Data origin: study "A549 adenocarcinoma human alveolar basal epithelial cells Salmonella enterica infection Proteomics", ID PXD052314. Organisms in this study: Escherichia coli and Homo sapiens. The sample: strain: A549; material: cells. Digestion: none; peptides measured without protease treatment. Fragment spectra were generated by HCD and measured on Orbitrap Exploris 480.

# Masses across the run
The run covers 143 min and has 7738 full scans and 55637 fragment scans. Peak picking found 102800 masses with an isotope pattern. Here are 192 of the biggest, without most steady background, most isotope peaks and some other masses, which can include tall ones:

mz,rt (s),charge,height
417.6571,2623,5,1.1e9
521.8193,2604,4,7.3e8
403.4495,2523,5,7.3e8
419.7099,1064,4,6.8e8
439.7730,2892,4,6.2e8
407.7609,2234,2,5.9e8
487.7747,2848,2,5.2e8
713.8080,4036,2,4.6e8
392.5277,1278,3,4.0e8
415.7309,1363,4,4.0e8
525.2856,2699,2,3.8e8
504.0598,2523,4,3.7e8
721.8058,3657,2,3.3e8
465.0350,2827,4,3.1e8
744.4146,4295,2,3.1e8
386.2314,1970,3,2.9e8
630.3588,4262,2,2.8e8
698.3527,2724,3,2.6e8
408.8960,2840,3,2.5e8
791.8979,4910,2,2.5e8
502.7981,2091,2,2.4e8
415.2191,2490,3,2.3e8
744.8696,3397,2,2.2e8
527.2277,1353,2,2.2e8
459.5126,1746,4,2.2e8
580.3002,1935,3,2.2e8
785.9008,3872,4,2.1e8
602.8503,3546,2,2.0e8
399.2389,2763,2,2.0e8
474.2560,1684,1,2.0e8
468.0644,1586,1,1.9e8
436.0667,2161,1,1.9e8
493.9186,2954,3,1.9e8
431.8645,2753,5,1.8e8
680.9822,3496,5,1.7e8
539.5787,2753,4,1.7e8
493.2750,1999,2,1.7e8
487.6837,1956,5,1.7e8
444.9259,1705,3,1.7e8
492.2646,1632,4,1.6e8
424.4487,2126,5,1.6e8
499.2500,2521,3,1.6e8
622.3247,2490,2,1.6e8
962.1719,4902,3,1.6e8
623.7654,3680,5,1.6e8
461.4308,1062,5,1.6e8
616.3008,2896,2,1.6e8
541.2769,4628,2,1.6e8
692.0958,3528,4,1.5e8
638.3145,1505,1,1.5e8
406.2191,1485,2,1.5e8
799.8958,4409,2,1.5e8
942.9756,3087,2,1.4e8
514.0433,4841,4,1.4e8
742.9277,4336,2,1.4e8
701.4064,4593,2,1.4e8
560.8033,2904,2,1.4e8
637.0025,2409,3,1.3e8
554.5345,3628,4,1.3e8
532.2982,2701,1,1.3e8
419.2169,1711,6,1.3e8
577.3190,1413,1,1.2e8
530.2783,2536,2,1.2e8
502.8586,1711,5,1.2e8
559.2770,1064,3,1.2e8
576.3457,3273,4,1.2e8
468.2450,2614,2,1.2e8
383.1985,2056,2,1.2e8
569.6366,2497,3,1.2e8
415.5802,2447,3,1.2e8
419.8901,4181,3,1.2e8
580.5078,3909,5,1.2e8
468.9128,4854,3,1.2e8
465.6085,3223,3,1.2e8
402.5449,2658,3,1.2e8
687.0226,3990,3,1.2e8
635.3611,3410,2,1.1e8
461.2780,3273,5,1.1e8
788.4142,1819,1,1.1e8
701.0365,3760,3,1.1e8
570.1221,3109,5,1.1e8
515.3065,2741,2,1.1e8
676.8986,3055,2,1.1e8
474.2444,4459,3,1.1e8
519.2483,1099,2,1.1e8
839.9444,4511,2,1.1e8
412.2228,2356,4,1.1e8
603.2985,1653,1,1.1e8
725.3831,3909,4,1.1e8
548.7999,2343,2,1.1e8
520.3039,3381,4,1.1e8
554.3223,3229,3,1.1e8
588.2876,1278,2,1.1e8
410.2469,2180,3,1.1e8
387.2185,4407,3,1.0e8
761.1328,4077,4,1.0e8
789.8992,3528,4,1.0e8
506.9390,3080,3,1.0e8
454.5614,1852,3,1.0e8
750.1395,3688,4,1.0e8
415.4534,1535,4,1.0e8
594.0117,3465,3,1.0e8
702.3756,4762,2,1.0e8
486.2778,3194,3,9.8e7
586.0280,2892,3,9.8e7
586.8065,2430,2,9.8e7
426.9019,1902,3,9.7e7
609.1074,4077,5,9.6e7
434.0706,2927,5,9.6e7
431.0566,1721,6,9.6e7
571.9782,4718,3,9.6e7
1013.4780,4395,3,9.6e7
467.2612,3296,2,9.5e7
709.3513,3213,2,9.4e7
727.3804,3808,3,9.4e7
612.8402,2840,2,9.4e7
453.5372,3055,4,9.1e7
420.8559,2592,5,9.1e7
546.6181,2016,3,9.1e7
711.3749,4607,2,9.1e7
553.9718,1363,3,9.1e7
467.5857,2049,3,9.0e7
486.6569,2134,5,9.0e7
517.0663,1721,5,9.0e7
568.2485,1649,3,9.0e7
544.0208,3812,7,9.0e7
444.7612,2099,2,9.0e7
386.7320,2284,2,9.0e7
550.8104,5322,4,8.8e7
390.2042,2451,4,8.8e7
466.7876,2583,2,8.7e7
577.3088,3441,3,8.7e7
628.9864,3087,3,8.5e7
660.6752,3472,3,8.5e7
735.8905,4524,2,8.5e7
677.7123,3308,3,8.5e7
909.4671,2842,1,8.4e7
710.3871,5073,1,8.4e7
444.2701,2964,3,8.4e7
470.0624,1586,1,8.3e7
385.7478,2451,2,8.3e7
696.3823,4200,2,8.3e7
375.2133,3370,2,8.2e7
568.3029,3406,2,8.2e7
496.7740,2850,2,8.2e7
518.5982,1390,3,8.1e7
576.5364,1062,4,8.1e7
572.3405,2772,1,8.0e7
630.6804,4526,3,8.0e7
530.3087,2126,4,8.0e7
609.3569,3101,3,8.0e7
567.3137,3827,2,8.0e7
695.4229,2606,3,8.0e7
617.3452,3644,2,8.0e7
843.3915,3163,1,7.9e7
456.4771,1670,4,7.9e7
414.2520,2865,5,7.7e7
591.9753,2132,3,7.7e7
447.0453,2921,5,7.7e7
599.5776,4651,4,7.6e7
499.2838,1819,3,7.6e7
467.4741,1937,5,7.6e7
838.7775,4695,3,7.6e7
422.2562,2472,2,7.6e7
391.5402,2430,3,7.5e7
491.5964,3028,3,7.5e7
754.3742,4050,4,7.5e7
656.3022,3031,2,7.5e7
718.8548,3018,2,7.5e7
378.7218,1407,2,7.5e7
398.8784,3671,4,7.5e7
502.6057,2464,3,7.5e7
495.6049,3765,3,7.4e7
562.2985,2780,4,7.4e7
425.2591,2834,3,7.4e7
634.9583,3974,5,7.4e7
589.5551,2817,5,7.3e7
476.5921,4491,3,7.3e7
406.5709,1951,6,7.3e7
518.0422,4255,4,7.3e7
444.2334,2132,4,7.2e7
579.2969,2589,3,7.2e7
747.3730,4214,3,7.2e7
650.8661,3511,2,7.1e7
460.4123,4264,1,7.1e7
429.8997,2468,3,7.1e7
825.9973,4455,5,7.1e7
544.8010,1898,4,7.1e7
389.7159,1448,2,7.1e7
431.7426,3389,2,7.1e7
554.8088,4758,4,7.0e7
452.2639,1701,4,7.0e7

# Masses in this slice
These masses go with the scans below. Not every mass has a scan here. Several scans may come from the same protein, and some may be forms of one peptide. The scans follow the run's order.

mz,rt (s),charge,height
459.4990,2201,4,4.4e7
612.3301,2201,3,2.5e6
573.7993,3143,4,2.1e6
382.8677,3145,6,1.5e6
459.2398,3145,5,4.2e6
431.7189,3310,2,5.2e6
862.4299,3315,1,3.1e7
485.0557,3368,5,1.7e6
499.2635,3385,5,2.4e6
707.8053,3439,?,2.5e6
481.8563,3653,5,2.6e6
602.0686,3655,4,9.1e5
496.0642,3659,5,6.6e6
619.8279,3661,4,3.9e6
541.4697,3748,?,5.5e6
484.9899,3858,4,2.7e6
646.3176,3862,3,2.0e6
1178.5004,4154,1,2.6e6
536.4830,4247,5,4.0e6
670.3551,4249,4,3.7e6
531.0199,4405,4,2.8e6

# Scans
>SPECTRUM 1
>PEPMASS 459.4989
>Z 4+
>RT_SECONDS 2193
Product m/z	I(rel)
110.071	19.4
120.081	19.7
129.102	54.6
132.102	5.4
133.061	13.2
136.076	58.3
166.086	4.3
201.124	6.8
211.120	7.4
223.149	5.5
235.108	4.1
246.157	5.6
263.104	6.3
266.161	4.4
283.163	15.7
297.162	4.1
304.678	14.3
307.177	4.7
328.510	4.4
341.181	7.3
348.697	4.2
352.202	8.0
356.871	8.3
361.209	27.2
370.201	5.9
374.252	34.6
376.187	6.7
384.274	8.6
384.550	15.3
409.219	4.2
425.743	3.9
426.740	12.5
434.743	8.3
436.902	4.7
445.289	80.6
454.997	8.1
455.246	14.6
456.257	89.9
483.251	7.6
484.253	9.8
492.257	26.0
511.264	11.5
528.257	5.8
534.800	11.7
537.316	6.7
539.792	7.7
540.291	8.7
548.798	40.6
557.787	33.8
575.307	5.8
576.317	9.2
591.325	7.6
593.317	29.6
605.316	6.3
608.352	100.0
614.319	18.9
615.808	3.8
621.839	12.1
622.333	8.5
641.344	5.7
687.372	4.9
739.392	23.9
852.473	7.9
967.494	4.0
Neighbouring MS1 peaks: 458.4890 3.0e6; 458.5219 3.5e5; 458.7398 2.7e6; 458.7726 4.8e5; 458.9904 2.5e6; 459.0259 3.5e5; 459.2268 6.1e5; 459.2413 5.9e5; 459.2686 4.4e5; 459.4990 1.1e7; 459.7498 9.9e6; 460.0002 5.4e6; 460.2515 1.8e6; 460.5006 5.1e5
Assigned peaks:
608.352  y5
456.257  b4
445.289  y4
136.076  imm(Y)
548.798  b9++
374.252  y3
557.787  y9++
593.317  b5
361.209  b6++
492.257  b8++
739.392  y6
120.081  imm(F)
110.071  imm(H)
614.319  b10++
455.246  precursor-NH3++++
304.678  y5++
426.740  y7++
621.839  y10++
484.253  y8++
540.291  b9-NH3++
434.743  b7++
454.997  precursor-H2O++++
352.202  b6-H2O++
852.473  y7
539.792  b9-H2O++
483.251  b8-H2O++
591.325  y5-NH3
211.120  b2-NH3
376.187  internal-FDL
263.104  internal-FD
605.316  b10-H2O++
370.201  y6++
528.257  internal-DHKF
575.307  b5-H2O
246.157  y2
223.149  y4++
328.510  b8+++
266.161  internal-HK
235.108  internal-YA
297.162  b5++
967.494  y8
425.743  b7-H2O++
Best candidate: ARLDHKFDLMYAKRA, confident
Protein: Tubulin alpha-1B chain (TUBA1B, P68363) (or a close relative)

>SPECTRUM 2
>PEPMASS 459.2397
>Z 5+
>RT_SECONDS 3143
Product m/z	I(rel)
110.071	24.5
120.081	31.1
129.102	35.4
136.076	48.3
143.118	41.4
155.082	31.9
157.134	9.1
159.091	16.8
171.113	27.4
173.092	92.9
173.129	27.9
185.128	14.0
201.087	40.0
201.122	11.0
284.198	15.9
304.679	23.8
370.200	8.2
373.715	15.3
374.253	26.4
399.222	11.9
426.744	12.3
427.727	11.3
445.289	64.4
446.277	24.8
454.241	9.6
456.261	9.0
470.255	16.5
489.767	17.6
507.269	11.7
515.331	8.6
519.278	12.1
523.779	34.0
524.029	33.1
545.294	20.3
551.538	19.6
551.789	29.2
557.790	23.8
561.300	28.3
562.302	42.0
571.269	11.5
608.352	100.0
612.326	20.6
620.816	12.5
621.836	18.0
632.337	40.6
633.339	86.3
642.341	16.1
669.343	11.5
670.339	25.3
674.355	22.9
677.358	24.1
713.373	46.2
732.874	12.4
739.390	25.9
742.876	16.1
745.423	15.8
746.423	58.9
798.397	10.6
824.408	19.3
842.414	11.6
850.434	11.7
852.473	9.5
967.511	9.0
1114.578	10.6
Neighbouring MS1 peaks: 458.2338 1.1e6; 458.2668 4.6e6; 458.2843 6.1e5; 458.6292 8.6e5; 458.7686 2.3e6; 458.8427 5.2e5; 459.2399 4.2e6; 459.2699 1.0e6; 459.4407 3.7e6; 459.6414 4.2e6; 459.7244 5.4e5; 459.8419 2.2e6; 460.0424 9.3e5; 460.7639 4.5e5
Compared with scan 1, the neutral mass is about 457.20 Da heavier. The peaks in common include scan 1's y5++, y6, y6++, y7, y7++, y8, y9++ and y10++.
Assigned peaks:
608.352  y5
173.092  a2
445.289  y4
136.076  imm(Y)
201.087  b2
120.081  imm(F)
374.253  y3
739.390  y6
110.071  imm(H)
304.679  y5++
557.790  y9++
674.355  y16+++
612.326  y15+++
621.836  y10++
159.091  imm(W)
426.744  y7++
1114.578  y9
852.473  y7
967.511  y8
370.200  y6++
Best candidate: AEAWARLDHKFDLMYAKRA, confident
Protein: Tubulin alpha-1B chain (TUBA1B, P68363) (or a close relative)

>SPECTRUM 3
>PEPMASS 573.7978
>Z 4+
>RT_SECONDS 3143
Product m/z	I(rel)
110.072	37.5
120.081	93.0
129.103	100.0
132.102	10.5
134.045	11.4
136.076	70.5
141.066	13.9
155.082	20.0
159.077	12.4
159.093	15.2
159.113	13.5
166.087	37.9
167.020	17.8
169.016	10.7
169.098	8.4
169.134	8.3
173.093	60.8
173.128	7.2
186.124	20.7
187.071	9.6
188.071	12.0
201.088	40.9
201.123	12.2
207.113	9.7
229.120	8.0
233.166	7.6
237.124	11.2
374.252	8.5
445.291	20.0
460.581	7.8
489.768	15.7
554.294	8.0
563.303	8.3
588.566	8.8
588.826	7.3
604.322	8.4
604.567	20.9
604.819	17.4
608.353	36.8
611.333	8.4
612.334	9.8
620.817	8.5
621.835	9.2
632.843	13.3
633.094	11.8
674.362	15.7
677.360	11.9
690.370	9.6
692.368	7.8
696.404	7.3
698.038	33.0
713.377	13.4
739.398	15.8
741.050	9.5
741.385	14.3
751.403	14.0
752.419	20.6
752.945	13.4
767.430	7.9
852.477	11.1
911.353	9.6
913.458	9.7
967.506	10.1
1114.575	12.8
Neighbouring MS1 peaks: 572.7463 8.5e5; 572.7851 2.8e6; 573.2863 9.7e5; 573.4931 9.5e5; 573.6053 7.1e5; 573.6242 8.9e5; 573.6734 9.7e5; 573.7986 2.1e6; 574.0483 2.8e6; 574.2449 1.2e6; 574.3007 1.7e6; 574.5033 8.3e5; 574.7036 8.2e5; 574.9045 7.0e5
The same neutral mass as scan 2, in a different charge state and at about the same time. The peaks in common include that scan's y5, y6, y7, y8, y9, y10++, y15+++ and y16+++.
Assigned peaks:
120.081  imm(F)
136.076  imm(Y)
173.093  a2
201.088  b2
110.072  imm(H)
608.353  y5
698.038  y17+++
445.291  y4
739.398  y6
674.362  y16+++
159.093  imm(W)
741.385  y18+++ M+1
1114.575  y9
201.123  internal-LD-CO
852.477  y7
967.506  y8
612.334  y15+++
913.458  b8
690.370  y11++
741.050  y18+++
621.835  y10++
374.252  y3
229.120  internal-LD
460.581  y11+++
Best candidate: AEAWARLDHKFDLMYAKRA, confident
Protein: Tubulin alpha-1B chain (TUBA1B, P68363) (or a close relative)

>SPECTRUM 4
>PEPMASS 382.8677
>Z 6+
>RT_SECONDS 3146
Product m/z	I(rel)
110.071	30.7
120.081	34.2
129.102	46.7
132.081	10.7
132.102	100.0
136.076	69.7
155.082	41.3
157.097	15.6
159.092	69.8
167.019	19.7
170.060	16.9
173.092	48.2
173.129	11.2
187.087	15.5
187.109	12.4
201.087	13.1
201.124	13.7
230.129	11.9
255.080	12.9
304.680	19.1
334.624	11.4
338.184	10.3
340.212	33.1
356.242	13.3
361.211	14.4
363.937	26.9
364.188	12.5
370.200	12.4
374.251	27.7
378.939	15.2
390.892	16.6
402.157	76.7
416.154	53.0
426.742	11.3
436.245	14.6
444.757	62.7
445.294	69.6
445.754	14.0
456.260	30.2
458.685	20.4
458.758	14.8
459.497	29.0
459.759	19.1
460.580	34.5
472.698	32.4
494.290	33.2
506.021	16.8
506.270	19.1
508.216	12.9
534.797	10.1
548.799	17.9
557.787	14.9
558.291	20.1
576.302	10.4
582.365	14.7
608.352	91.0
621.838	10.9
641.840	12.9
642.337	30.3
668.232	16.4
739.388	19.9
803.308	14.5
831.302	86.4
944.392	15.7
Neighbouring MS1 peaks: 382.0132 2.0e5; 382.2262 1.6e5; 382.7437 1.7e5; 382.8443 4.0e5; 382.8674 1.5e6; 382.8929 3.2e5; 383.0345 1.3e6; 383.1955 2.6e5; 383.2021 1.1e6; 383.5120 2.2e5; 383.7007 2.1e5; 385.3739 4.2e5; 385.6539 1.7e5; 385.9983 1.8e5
Same neutral mass as scan 2, at another charge and at about the same time. Recurring here: scan 2's y3, y5, y5++, y6, y6++, y7++, y9++ and y10++.
Assigned peaks:
608.352  y5
159.092  imm(W)
136.076  imm(Y)
173.092  a2
460.580  y11+++
120.081  imm(F)
110.071  imm(H)
456.260  internal-ARLD
374.251  y3
558.291  y9++ M+1
739.388  y6
304.680  y5++
557.787  y9++
356.242  y3-H2O
201.087  b2
370.200  y6++
426.742  y7++
621.838  y10++
Best candidate: AEAWARLDHKFDLMYAKRA, confident
Protein: Tubulin alpha-1B chain (TUBA1B, P68363) (or a close relative)

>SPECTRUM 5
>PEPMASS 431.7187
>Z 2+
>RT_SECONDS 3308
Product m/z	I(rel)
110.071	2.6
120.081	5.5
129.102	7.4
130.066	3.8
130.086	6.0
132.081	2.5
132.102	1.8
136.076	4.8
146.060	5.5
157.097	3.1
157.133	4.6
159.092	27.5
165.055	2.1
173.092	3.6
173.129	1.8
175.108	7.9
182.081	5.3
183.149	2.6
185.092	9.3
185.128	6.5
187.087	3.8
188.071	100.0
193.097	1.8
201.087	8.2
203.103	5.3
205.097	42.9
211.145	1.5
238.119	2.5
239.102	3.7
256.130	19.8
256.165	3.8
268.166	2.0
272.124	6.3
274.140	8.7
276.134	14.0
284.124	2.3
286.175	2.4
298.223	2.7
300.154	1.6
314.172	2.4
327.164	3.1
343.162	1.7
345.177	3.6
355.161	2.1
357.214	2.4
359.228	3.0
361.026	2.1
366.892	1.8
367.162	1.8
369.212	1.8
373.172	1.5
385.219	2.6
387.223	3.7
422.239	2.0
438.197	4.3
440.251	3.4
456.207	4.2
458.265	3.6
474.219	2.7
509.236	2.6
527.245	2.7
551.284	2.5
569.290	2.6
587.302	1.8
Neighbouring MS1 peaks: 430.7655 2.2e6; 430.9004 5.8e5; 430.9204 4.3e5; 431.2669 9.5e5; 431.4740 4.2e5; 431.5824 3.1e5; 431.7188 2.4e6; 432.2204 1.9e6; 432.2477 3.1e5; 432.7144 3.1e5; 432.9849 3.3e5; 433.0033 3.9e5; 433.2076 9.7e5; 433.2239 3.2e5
Assigned peaks:
205.097  y1
159.092  imm(W)
256.130  b3-H2O
276.134  y2
185.092  b2-H2O
274.140  b3
175.108  a2
272.124  internal-AEA
203.103  b2
256.165  internal-AIA
187.087  y1-H2O
387.223  b4
458.265  b5
440.251  b5-H2O
359.228  a4
569.290  b6-H2O
286.175  internal-TAI
357.214  internal-TAIA
314.172  internal-IAE
268.166  internal-TAI-H2O
369.212  b4-H2O
587.302  b6
Best candidate: TTAIAEAW, confident
Protein: Tubulin alpha-1B chain (TUBA1B, P68363) (or a close relative)

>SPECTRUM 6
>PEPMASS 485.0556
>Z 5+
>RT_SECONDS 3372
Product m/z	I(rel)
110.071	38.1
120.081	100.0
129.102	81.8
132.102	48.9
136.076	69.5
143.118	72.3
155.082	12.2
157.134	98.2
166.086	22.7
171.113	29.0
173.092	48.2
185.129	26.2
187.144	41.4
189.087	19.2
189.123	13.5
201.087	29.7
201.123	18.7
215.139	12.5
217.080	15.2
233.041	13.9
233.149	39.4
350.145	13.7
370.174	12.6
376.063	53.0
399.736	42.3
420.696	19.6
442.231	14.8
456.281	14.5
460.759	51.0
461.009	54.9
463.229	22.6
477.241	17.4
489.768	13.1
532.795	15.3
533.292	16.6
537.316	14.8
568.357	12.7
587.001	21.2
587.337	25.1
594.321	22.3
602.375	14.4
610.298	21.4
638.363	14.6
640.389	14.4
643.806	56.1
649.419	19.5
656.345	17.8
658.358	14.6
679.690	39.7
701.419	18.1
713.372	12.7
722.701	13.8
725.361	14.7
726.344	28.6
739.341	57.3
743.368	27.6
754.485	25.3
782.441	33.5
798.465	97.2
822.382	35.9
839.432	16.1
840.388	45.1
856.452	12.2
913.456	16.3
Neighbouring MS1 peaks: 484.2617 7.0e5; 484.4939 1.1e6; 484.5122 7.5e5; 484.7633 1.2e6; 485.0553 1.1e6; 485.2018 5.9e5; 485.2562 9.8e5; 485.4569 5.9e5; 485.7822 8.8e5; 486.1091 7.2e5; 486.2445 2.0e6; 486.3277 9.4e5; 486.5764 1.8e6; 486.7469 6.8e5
Assigned peaks:
120.081  imm(F)
157.134  a2
136.076  imm(Y)
679.690  y16+++
110.071  imm(H)
185.129  b2
594.321  y9++
537.316  y4
442.231  y10+++
722.701  y17+++
713.372  b7
Best candidate: AIAEAWARLDHKFDLM(+15.99)YAKR, probable
Protein: Tubulin alpha-1B chain (TUBA1B, P68363) (or a close relative)

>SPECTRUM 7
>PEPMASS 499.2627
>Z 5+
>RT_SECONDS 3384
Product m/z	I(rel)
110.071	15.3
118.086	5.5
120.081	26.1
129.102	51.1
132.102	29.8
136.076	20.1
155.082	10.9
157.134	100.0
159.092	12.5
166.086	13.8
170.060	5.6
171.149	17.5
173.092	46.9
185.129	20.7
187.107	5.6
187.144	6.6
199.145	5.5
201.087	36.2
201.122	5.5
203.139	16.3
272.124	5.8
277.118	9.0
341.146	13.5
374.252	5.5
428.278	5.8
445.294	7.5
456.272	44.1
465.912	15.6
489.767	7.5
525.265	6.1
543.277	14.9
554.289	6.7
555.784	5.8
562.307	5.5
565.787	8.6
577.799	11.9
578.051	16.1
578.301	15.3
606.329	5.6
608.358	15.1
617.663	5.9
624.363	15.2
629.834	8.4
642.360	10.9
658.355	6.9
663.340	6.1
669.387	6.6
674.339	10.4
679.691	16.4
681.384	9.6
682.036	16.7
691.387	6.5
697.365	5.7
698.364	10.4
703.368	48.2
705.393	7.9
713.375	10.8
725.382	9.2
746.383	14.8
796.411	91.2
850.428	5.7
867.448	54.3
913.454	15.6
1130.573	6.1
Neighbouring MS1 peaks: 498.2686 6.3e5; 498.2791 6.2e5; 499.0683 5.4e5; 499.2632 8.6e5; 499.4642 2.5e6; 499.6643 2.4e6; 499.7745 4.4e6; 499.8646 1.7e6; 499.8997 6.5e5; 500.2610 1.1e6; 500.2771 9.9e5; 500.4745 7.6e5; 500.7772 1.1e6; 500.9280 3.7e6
Relative to scan 6, the neutral mass is about 71.04 Da heavier. The peaks in common include scan 6's b2. Shifted by that mass, divided by the ion's charge: that scan's y4 to 608.358 (y5 here), y9++ to 629.834 (y10++ here), y10+++ to 465.912 (y11+++ here), y16+++ to 703.368 (y17+++ here), y17+++ to 746.383 (y18+++ here).
Assigned peaks:
157.134  a2
703.368  y17+++
120.081  imm(F)
185.129  b2
136.076  imm(Y)
679.691  y16+++
465.912  y11+++
110.071  imm(H)
608.358  y5
746.383  y18+++
159.092  imm(W)
698.364  y11++
565.787  y9++
629.834  y10++
445.294  y4
691.387  y6-CH4SO
1130.573  y9
617.663  y15+++
272.124  internal-AEA
374.252  y3
Best candidate: AIAEAWARLDHKFDLM(+15.99)YAKRA, confident
Protein: Tubulin alpha-1B chain (TUBA1B, P68363) (or a close relative)

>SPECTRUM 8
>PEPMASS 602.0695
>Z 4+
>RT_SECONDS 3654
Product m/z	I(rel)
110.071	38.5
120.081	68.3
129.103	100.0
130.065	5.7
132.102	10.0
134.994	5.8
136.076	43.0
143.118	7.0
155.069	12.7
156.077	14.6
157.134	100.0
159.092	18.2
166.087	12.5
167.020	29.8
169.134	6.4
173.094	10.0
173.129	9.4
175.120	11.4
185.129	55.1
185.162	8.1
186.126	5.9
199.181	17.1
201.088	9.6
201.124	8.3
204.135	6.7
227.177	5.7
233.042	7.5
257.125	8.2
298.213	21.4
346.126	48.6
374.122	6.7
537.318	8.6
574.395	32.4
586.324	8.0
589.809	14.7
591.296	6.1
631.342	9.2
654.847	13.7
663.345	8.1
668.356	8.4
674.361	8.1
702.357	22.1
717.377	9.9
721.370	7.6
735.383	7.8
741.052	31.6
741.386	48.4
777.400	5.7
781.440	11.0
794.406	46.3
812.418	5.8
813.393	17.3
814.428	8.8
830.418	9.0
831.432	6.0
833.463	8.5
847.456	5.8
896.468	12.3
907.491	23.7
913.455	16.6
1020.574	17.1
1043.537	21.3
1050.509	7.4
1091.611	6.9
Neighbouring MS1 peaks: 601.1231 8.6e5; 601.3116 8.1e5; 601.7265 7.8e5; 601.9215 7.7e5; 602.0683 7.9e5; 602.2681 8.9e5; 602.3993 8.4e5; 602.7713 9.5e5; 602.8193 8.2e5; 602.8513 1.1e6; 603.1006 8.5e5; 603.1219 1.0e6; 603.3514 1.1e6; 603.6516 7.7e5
Compared with scan 6, this peptide measures about 15.99 Da lighter. Shared peaks include that scan's b2 and y4. Moved by the same mass, divided by the ion's charge: that scan's y9++ to 586.324, y16+++ to 674.361, y17+++ to 717.377.
Assigned peaks:
157.134  a2
120.081  imm(F)
185.129  b2
741.386  y18+++ M+1
136.076  imm(Y)
110.071  imm(H)
741.052  y18+++
1043.537  y8
159.092  imm(W)
654.847  y10++
896.468  y7
175.120  y1
781.440  y6
717.377  y17+++
537.318  y4
668.356  y5
674.361  y16+++
586.324  y9++
Best candidate: AIAEAWARLDHKFDLMYAKR, confident
Protein: Tubulin alpha-1B chain (TUBA1B, P68363) (or a close relative)

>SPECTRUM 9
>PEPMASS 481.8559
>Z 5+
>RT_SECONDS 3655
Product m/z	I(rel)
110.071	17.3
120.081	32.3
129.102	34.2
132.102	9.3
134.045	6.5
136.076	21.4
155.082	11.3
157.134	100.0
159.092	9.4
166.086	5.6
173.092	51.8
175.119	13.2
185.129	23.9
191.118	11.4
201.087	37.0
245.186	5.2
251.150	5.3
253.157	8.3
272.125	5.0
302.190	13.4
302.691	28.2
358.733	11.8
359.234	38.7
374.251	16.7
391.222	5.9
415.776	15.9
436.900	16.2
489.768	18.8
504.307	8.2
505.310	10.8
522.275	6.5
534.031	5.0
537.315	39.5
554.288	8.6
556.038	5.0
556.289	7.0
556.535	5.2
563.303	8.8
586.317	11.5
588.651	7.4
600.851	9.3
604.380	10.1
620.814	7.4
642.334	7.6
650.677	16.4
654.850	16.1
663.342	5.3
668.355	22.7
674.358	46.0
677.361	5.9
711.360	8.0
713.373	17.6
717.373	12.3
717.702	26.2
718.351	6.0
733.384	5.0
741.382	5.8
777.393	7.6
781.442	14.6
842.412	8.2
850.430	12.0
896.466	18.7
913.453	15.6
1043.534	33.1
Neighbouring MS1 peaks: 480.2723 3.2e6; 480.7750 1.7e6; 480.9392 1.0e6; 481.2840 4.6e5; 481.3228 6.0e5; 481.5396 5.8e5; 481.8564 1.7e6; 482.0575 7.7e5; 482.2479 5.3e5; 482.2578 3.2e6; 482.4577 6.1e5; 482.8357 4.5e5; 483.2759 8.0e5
Same neutral mass as scan 8, in a different charge state and at about the same time. Shared peaks include that scan's y5, y6, y7, y8, y9++, y10++, y16+++ and y17+++.
Assigned peaks:
157.134  a2
173.092  internal-AE-CO
674.358  y16+++
537.315  y4
201.087  internal-AE
1043.534  y8
120.081  imm(F)
717.702  y17+++ M+1
185.129  b2
668.355  y5
136.076  imm(Y)
896.466  y7
110.071  imm(H)
374.251  y3
650.677  y15+++
436.900  y10+++
654.850  y10++
781.442  y6
175.119  y1
717.373  y17+++
586.317  y9++
159.092  imm(W)
588.651  y14+++
522.275  y8++
391.222  y6++
272.125  internal-AEA
Best candidate: AIAEAWARLDHKFDLMYAKR, confident
Protein: Tubulin alpha-1B chain (TUBA1B, P68363) (or a close relative)

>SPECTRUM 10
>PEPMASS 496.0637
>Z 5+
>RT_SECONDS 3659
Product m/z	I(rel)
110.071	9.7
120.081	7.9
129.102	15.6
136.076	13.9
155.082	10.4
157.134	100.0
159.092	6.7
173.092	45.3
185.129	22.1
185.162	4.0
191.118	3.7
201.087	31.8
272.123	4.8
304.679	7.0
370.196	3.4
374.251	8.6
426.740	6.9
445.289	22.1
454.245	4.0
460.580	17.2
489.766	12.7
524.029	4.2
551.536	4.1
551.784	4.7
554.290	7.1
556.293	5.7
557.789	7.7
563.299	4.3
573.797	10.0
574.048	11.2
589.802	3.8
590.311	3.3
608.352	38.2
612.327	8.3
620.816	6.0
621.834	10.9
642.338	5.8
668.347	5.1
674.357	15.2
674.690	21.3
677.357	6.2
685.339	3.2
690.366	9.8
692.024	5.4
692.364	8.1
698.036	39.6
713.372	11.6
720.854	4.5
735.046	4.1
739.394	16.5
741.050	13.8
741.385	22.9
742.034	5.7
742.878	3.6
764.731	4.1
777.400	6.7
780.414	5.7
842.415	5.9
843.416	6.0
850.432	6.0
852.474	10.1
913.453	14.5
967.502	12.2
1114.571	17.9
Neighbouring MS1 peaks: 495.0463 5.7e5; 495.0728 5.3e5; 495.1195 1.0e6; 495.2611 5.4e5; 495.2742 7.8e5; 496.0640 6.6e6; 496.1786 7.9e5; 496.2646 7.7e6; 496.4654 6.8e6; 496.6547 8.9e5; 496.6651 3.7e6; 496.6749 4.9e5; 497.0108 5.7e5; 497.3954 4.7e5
Against scan 7, this peptide measures about 15.99 Da lighter. Shared peaks include scan 7's b2, y3, y4 and y5. Moved by the same mass, divided by the ion's charge: that scan's y9 to 1114.571, y9++ to 557.789, y10++ to 621.834, y11++ to 690.366, y11+++ to 460.580.
Assigned peaks:
157.134  a2
173.092  internal-AE-CO
698.036  y17+++
608.352  y5
201.087  internal-AE
741.385  y18+++ M+1
445.289  y4
185.129  b2
674.690  y16+++ M+1
1114.571  y9
460.580  y11+++
739.394  y6
674.357  y16+++
136.076  imm(Y)
741.050  y18+++
967.502  y8
621.834  y10++
852.474  y7
690.366  y11++
110.071  imm(H)
374.251  y3
612.327  y15+++
120.081  imm(F)
557.789  y9++
304.679  y5++
426.740  y7++
159.092  imm(W)
272.123  internal-AEA
764.731  y19+++
370.196  y6++
Best candidate: AIAEAWARLDHKFDLMYAKRA, confident
Protein: Tubulin alpha-1B chain (TUBA1B, P68363) (or a close relative)

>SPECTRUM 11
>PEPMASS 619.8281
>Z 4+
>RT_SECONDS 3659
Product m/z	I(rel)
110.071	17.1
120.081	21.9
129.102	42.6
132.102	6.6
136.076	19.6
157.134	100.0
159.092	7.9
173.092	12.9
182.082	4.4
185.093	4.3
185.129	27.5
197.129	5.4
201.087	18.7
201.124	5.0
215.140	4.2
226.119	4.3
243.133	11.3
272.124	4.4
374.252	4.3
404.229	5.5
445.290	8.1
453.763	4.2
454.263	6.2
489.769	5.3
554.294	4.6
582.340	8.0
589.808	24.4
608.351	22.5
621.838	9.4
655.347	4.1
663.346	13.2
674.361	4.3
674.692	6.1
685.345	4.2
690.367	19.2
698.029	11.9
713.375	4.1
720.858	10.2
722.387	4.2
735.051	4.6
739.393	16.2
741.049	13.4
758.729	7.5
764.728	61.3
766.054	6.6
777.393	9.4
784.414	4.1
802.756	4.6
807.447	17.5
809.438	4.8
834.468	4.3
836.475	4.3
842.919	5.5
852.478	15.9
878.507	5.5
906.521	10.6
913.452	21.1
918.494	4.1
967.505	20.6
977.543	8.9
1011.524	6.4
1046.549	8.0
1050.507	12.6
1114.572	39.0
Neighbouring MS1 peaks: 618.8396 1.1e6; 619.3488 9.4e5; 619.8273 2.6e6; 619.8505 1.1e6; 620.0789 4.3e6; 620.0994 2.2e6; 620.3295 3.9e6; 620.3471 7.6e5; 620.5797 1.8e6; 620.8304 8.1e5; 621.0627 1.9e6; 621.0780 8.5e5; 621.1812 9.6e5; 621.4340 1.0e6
Same neutral mass as scan 10, at another charge and at about the same time. Shared peaks include scan 10's y7, y8, y9, y10++, y11++, y16+++, y18+++ and y19+++.
Assigned peaks:
157.134  a2
764.728  y19+++
1114.572  y9
185.129  b2
608.351  y5
120.081  imm(F)
967.505  y8
136.076  imm(Y)
690.367  y11++
201.087  internal-AE
110.071  imm(H)
739.393  y6
852.478  y7
741.049  y18+++
173.092  internal-AE-CO
621.838  y10++
445.290  y4
1046.549  y17++
159.092  imm(W)
674.692  y16+++ M+1
272.124  internal-AEA
374.252  y3
674.361  y16+++
Best candidate: AIAEAWARLDHKFDLMYAKRA, confident
Protein: Tubulin alpha-1B chain (TUBA1B, P68363) (or a close relative)

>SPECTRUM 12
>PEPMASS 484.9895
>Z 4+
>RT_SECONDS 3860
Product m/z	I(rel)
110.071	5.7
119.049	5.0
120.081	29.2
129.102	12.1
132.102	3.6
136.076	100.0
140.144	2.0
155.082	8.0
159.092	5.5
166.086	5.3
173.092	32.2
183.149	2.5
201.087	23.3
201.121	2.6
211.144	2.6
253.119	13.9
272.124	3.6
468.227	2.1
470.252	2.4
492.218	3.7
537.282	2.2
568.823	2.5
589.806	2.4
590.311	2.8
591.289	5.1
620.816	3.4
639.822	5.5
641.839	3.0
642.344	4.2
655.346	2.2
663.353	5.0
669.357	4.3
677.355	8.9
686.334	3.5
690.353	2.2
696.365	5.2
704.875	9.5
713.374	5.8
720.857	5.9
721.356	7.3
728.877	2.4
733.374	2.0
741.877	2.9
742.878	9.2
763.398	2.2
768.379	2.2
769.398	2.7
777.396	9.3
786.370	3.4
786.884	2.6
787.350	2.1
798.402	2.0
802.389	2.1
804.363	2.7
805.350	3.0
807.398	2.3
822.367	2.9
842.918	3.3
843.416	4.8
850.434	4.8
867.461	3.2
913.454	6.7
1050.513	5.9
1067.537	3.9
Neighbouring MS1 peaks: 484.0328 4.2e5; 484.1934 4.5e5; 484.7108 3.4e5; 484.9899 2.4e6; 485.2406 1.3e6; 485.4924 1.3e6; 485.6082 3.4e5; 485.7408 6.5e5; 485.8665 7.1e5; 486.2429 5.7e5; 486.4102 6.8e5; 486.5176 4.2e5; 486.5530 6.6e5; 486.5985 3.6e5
Against scan 3, this peptide measures about 355.23 Da lighter. Recurring here: scan 3's b2 and b8. Moved by the same mass: that scan's y5 to 253.119 (y2 here).
Assigned peaks:
136.076  imm(Y)
173.092  a2
120.081  imm(F)
201.087  b2
253.119  y2
777.396  b13++
721.356  b12++ M+1
913.454  b8
720.857  b12++
1050.513  b9
110.071  imm(H)
159.092  imm(W)
843.416  b14++ M+1
272.124  b3
842.918  b14++
590.311  b10++ M+1
589.806  b10++
Best candidate: AEAWARLDHKFDLMYA, confident
Protein: Tubulin alpha-1B chain (TUBA1B, P68363) (or a close relative)

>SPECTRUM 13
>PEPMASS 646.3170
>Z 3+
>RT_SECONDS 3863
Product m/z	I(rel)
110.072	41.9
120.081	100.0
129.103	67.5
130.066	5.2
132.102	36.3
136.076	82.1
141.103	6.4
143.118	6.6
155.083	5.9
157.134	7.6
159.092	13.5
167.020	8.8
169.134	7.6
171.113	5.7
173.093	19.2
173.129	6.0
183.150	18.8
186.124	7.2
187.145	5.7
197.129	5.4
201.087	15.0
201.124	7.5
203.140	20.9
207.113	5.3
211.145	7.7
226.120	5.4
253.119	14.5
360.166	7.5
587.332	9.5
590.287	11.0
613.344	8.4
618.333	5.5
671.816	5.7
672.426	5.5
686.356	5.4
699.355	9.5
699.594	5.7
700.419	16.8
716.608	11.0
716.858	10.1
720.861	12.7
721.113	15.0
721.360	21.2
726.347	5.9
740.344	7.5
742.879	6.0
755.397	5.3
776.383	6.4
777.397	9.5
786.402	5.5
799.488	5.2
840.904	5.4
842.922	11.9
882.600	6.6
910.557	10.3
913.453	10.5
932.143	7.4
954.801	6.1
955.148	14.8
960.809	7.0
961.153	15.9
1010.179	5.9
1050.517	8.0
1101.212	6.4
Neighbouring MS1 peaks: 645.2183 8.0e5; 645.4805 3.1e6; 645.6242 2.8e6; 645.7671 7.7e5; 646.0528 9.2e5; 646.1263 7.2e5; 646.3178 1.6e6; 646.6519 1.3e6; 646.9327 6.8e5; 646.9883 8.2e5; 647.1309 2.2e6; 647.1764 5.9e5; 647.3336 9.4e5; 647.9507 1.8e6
Same neutral mass as scan 12, in a different charge state and at about the same time. Shared peaks include scan 12's b2, b8, b9, b12++, b13++, b14++ and y2.
Assigned peaks:
120.081  imm(F)
136.076  imm(Y)
110.072  imm(H)
721.360  b12++ M+1
173.093  a2
201.087  b2
253.119  y2
159.092  imm(W)
720.861  b12++
842.922  b14++
913.453  b8
777.397  b13++
1050.517  b9
Best candidate: AEAWARLDHKFDLMYA, probable
Protein: Tubulin alpha-1B chain (TUBA1B, P68363) (or a close relative)

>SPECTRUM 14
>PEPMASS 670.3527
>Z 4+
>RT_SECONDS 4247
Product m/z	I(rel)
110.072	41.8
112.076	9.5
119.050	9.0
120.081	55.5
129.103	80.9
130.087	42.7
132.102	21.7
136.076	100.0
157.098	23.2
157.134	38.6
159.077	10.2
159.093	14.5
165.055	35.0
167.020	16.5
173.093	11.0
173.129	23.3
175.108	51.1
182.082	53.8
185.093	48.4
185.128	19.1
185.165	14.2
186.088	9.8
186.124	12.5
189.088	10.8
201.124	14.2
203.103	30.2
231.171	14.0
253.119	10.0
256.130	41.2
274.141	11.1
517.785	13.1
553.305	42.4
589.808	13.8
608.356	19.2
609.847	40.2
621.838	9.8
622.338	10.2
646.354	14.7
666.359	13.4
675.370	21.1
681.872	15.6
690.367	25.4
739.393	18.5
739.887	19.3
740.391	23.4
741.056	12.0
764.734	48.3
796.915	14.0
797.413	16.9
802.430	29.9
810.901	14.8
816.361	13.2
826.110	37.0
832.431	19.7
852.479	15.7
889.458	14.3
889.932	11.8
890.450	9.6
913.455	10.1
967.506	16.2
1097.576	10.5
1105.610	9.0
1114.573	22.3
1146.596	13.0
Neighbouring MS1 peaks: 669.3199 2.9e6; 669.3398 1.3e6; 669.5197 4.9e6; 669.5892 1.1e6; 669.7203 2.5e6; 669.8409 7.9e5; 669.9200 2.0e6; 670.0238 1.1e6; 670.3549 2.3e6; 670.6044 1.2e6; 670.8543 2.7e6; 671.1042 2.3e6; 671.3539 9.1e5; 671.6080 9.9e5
Compared with scan 11, this peptide measures about 202.10 Da heavier. The peaks in common include that scan's y6, y7, y8, y9, y10++, y11++, y18+++ and y19+++.
Assigned peaks:
136.076  imm(Y)
120.081  imm(F)
175.108  a2
185.093  b2-H2O
764.734  y19+++
110.072  imm(H)
256.130  b3-H2O
157.134  internal-AI-CO
826.110  y21+++
203.103  b2
802.430  y20+++
690.367  y11++
1114.573  y9
608.356  y5
185.128  internal-AI
739.393  y6
967.506  y8
852.479  y7
159.093  imm(W)
1146.596  y19++
741.056  y18+++
274.141  b3
173.093  internal-TA
622.338  y10++ M+1
621.838  y10++
Best candidate: TTAIAEAWARLDHKFDLMYAKRA, confident
Protein: Tubulin alpha-1B chain (TUBA1B, P68363) (or a close relative)

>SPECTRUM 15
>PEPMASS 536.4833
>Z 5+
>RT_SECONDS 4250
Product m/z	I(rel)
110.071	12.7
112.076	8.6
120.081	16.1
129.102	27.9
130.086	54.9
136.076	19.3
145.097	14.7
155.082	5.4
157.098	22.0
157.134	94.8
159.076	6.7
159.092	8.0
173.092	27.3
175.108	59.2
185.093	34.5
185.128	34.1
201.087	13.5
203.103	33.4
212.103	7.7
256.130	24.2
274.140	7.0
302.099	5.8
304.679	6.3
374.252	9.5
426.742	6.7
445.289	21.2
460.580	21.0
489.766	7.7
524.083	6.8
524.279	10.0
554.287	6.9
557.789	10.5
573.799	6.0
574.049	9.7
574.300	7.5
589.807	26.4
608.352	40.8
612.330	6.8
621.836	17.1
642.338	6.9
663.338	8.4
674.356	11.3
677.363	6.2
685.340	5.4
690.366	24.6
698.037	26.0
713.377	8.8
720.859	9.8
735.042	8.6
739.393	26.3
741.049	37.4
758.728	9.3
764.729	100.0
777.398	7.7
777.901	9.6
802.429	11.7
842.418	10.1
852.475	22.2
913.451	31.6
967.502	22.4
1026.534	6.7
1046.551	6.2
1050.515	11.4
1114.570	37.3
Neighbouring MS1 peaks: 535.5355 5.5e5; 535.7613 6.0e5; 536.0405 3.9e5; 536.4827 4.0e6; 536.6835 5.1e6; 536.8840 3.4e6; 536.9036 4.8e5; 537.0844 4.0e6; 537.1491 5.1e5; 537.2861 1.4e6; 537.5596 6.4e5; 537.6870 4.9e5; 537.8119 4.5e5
The same neutral mass as scan 14, in a different charge state and at about the same time. Recurring here: that scan's y7, y8, y9, y10++, y11++, y18+++, y19+++ and y20+++.
Assigned peaks:
764.729  y19+++
157.134  internal-AI-CO
175.108  a2
608.352  y5
741.049  y18+++
1114.570  y9
185.093  b2-H2O
185.128  internal-AI
203.103  b2
173.092  internal-TA
739.393  y6
698.037  y17+++
690.366  y11++
256.130  b3-H2O
967.502  y8
852.475  y7
445.289  y4
460.580  y11+++
136.076  imm(Y)
621.836  y10++
120.081  imm(F)
145.097  internal-TA-CO
201.087  internal-AE
110.071  imm(H)
802.429  y20+++
674.356  y16+++
557.789  y9++
374.252  y3
159.092  imm(W)
274.140  b3
612.330  y15+++
426.742  y7++
304.679  y5++
1046.551  y17++
155.082  internal-TA-H2O
Best candidate: TTAIAEAWARLDHKFDLMYAKRA, confident
Protein: Tubulin alpha-1B chain (TUBA1B, P68363) (or a close relative)

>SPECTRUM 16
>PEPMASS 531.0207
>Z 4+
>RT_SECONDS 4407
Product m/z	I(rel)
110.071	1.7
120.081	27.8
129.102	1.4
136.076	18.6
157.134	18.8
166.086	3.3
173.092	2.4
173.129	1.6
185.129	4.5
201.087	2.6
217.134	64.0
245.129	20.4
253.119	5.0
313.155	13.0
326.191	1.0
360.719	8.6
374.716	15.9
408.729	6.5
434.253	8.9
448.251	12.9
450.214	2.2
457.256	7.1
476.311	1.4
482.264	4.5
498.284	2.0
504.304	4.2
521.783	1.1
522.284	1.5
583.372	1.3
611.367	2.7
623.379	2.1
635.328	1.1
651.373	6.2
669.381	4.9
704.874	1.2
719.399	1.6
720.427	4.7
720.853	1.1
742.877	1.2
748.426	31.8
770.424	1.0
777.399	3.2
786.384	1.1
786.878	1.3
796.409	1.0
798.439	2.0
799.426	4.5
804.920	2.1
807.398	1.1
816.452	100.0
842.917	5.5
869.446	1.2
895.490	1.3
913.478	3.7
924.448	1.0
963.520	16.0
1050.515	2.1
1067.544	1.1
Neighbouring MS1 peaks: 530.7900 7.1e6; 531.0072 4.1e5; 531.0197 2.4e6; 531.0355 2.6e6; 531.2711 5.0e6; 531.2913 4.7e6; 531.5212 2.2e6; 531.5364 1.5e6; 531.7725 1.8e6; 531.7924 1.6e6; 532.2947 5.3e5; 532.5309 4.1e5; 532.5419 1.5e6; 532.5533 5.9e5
Assigned peaks:
120.081  imm(F)
157.134  a2
136.076  imm(Y)
253.119  y2
185.129  b2
110.071  imm(H)
869.446  b8
924.448  y15-H2O++
Best candidate: AIAEAWARLDHKFDLMYA, possible
Protein: Tubulin alpha-1B chain (TUBA1B, P68363) (or a close relative), if the peptide is right
Likely also present: PFPRLHFF, charge 2, m/z 530.79; its peaks: y1 166.086, b2 245.129, y2 313.155, y3 450.214, b4 498.284, b5 611.367, y5 719.399, b6 748.426, y6 816.452, b7 895.490, y7 963.520

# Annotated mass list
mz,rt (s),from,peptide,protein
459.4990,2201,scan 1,ARLDHKFDLMYAKRA,TUBA1B (or a close relative)
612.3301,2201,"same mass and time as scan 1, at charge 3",ARLDHKFDLMYAKRA,TUBA1B (or a close relative)
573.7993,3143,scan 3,AEAWARLDHKFDLMYAKRA,TUBA1B (or a close relative)
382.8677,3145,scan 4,AEAWARLDHKFDLMYAKRA,TUBA1B (or a close relative)
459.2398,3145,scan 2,AEAWARLDHKFDLMYAKRA,TUBA1B (or a close relative)
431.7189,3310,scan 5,TTAIAEAW,TUBA1B (or a close relative)
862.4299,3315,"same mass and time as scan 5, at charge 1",TTAIAEAW,TUBA1B (or a close relative)
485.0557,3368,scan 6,AIAEAWARLDHKFDLM(+15.99)YAKR,TUBA1B (or a close relative)
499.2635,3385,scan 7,AIAEAWARLDHKFDLM(+15.99)YAKRA,TUBA1B (or a close relative)
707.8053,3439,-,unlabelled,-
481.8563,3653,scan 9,AIAEAWARLDHKFDLMYAKR,TUBA1B (or a close relative)
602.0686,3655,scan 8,AIAEAWARLDHKFDLMYAKR,TUBA1B (or a close relative)
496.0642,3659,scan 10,AIAEAWARLDHKFDLMYAKRA,TUBA1B (or a close relative)
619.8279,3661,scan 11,AIAEAWARLDHKFDLMYAKRA,TUBA1B (or a close relative)
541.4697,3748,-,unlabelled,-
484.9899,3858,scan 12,AEAWARLDHKFDLMYA,TUBA1B (or a close relative)
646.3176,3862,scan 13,AEAWARLDHKFDLMYA,TUBA1B (or a close relative)
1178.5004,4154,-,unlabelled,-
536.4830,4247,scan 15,TTAIAEAWARLDHKFDLMYAKRA,TUBA1B (or a close relative)
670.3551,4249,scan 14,TTAIAEAWARLDHKFDLMYAKRA,TUBA1B (or a close relative)
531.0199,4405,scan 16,AIAEAWARLDHKFDLMYA (uncertain),"TUBA1B (or a close relative), if the peptide is right"

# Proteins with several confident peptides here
- Scans 1, 2, 3, 4, 5, 6, 7, 8, 9, 10, 11, 12, 13, 14 and 15: 7 peptides of Tubulin alpha-1B chain (TUBA1B, P68363). These scans cover residues 381-403 of its 451 residues. Each could also come from a close relative. Scan 16 may belong here too.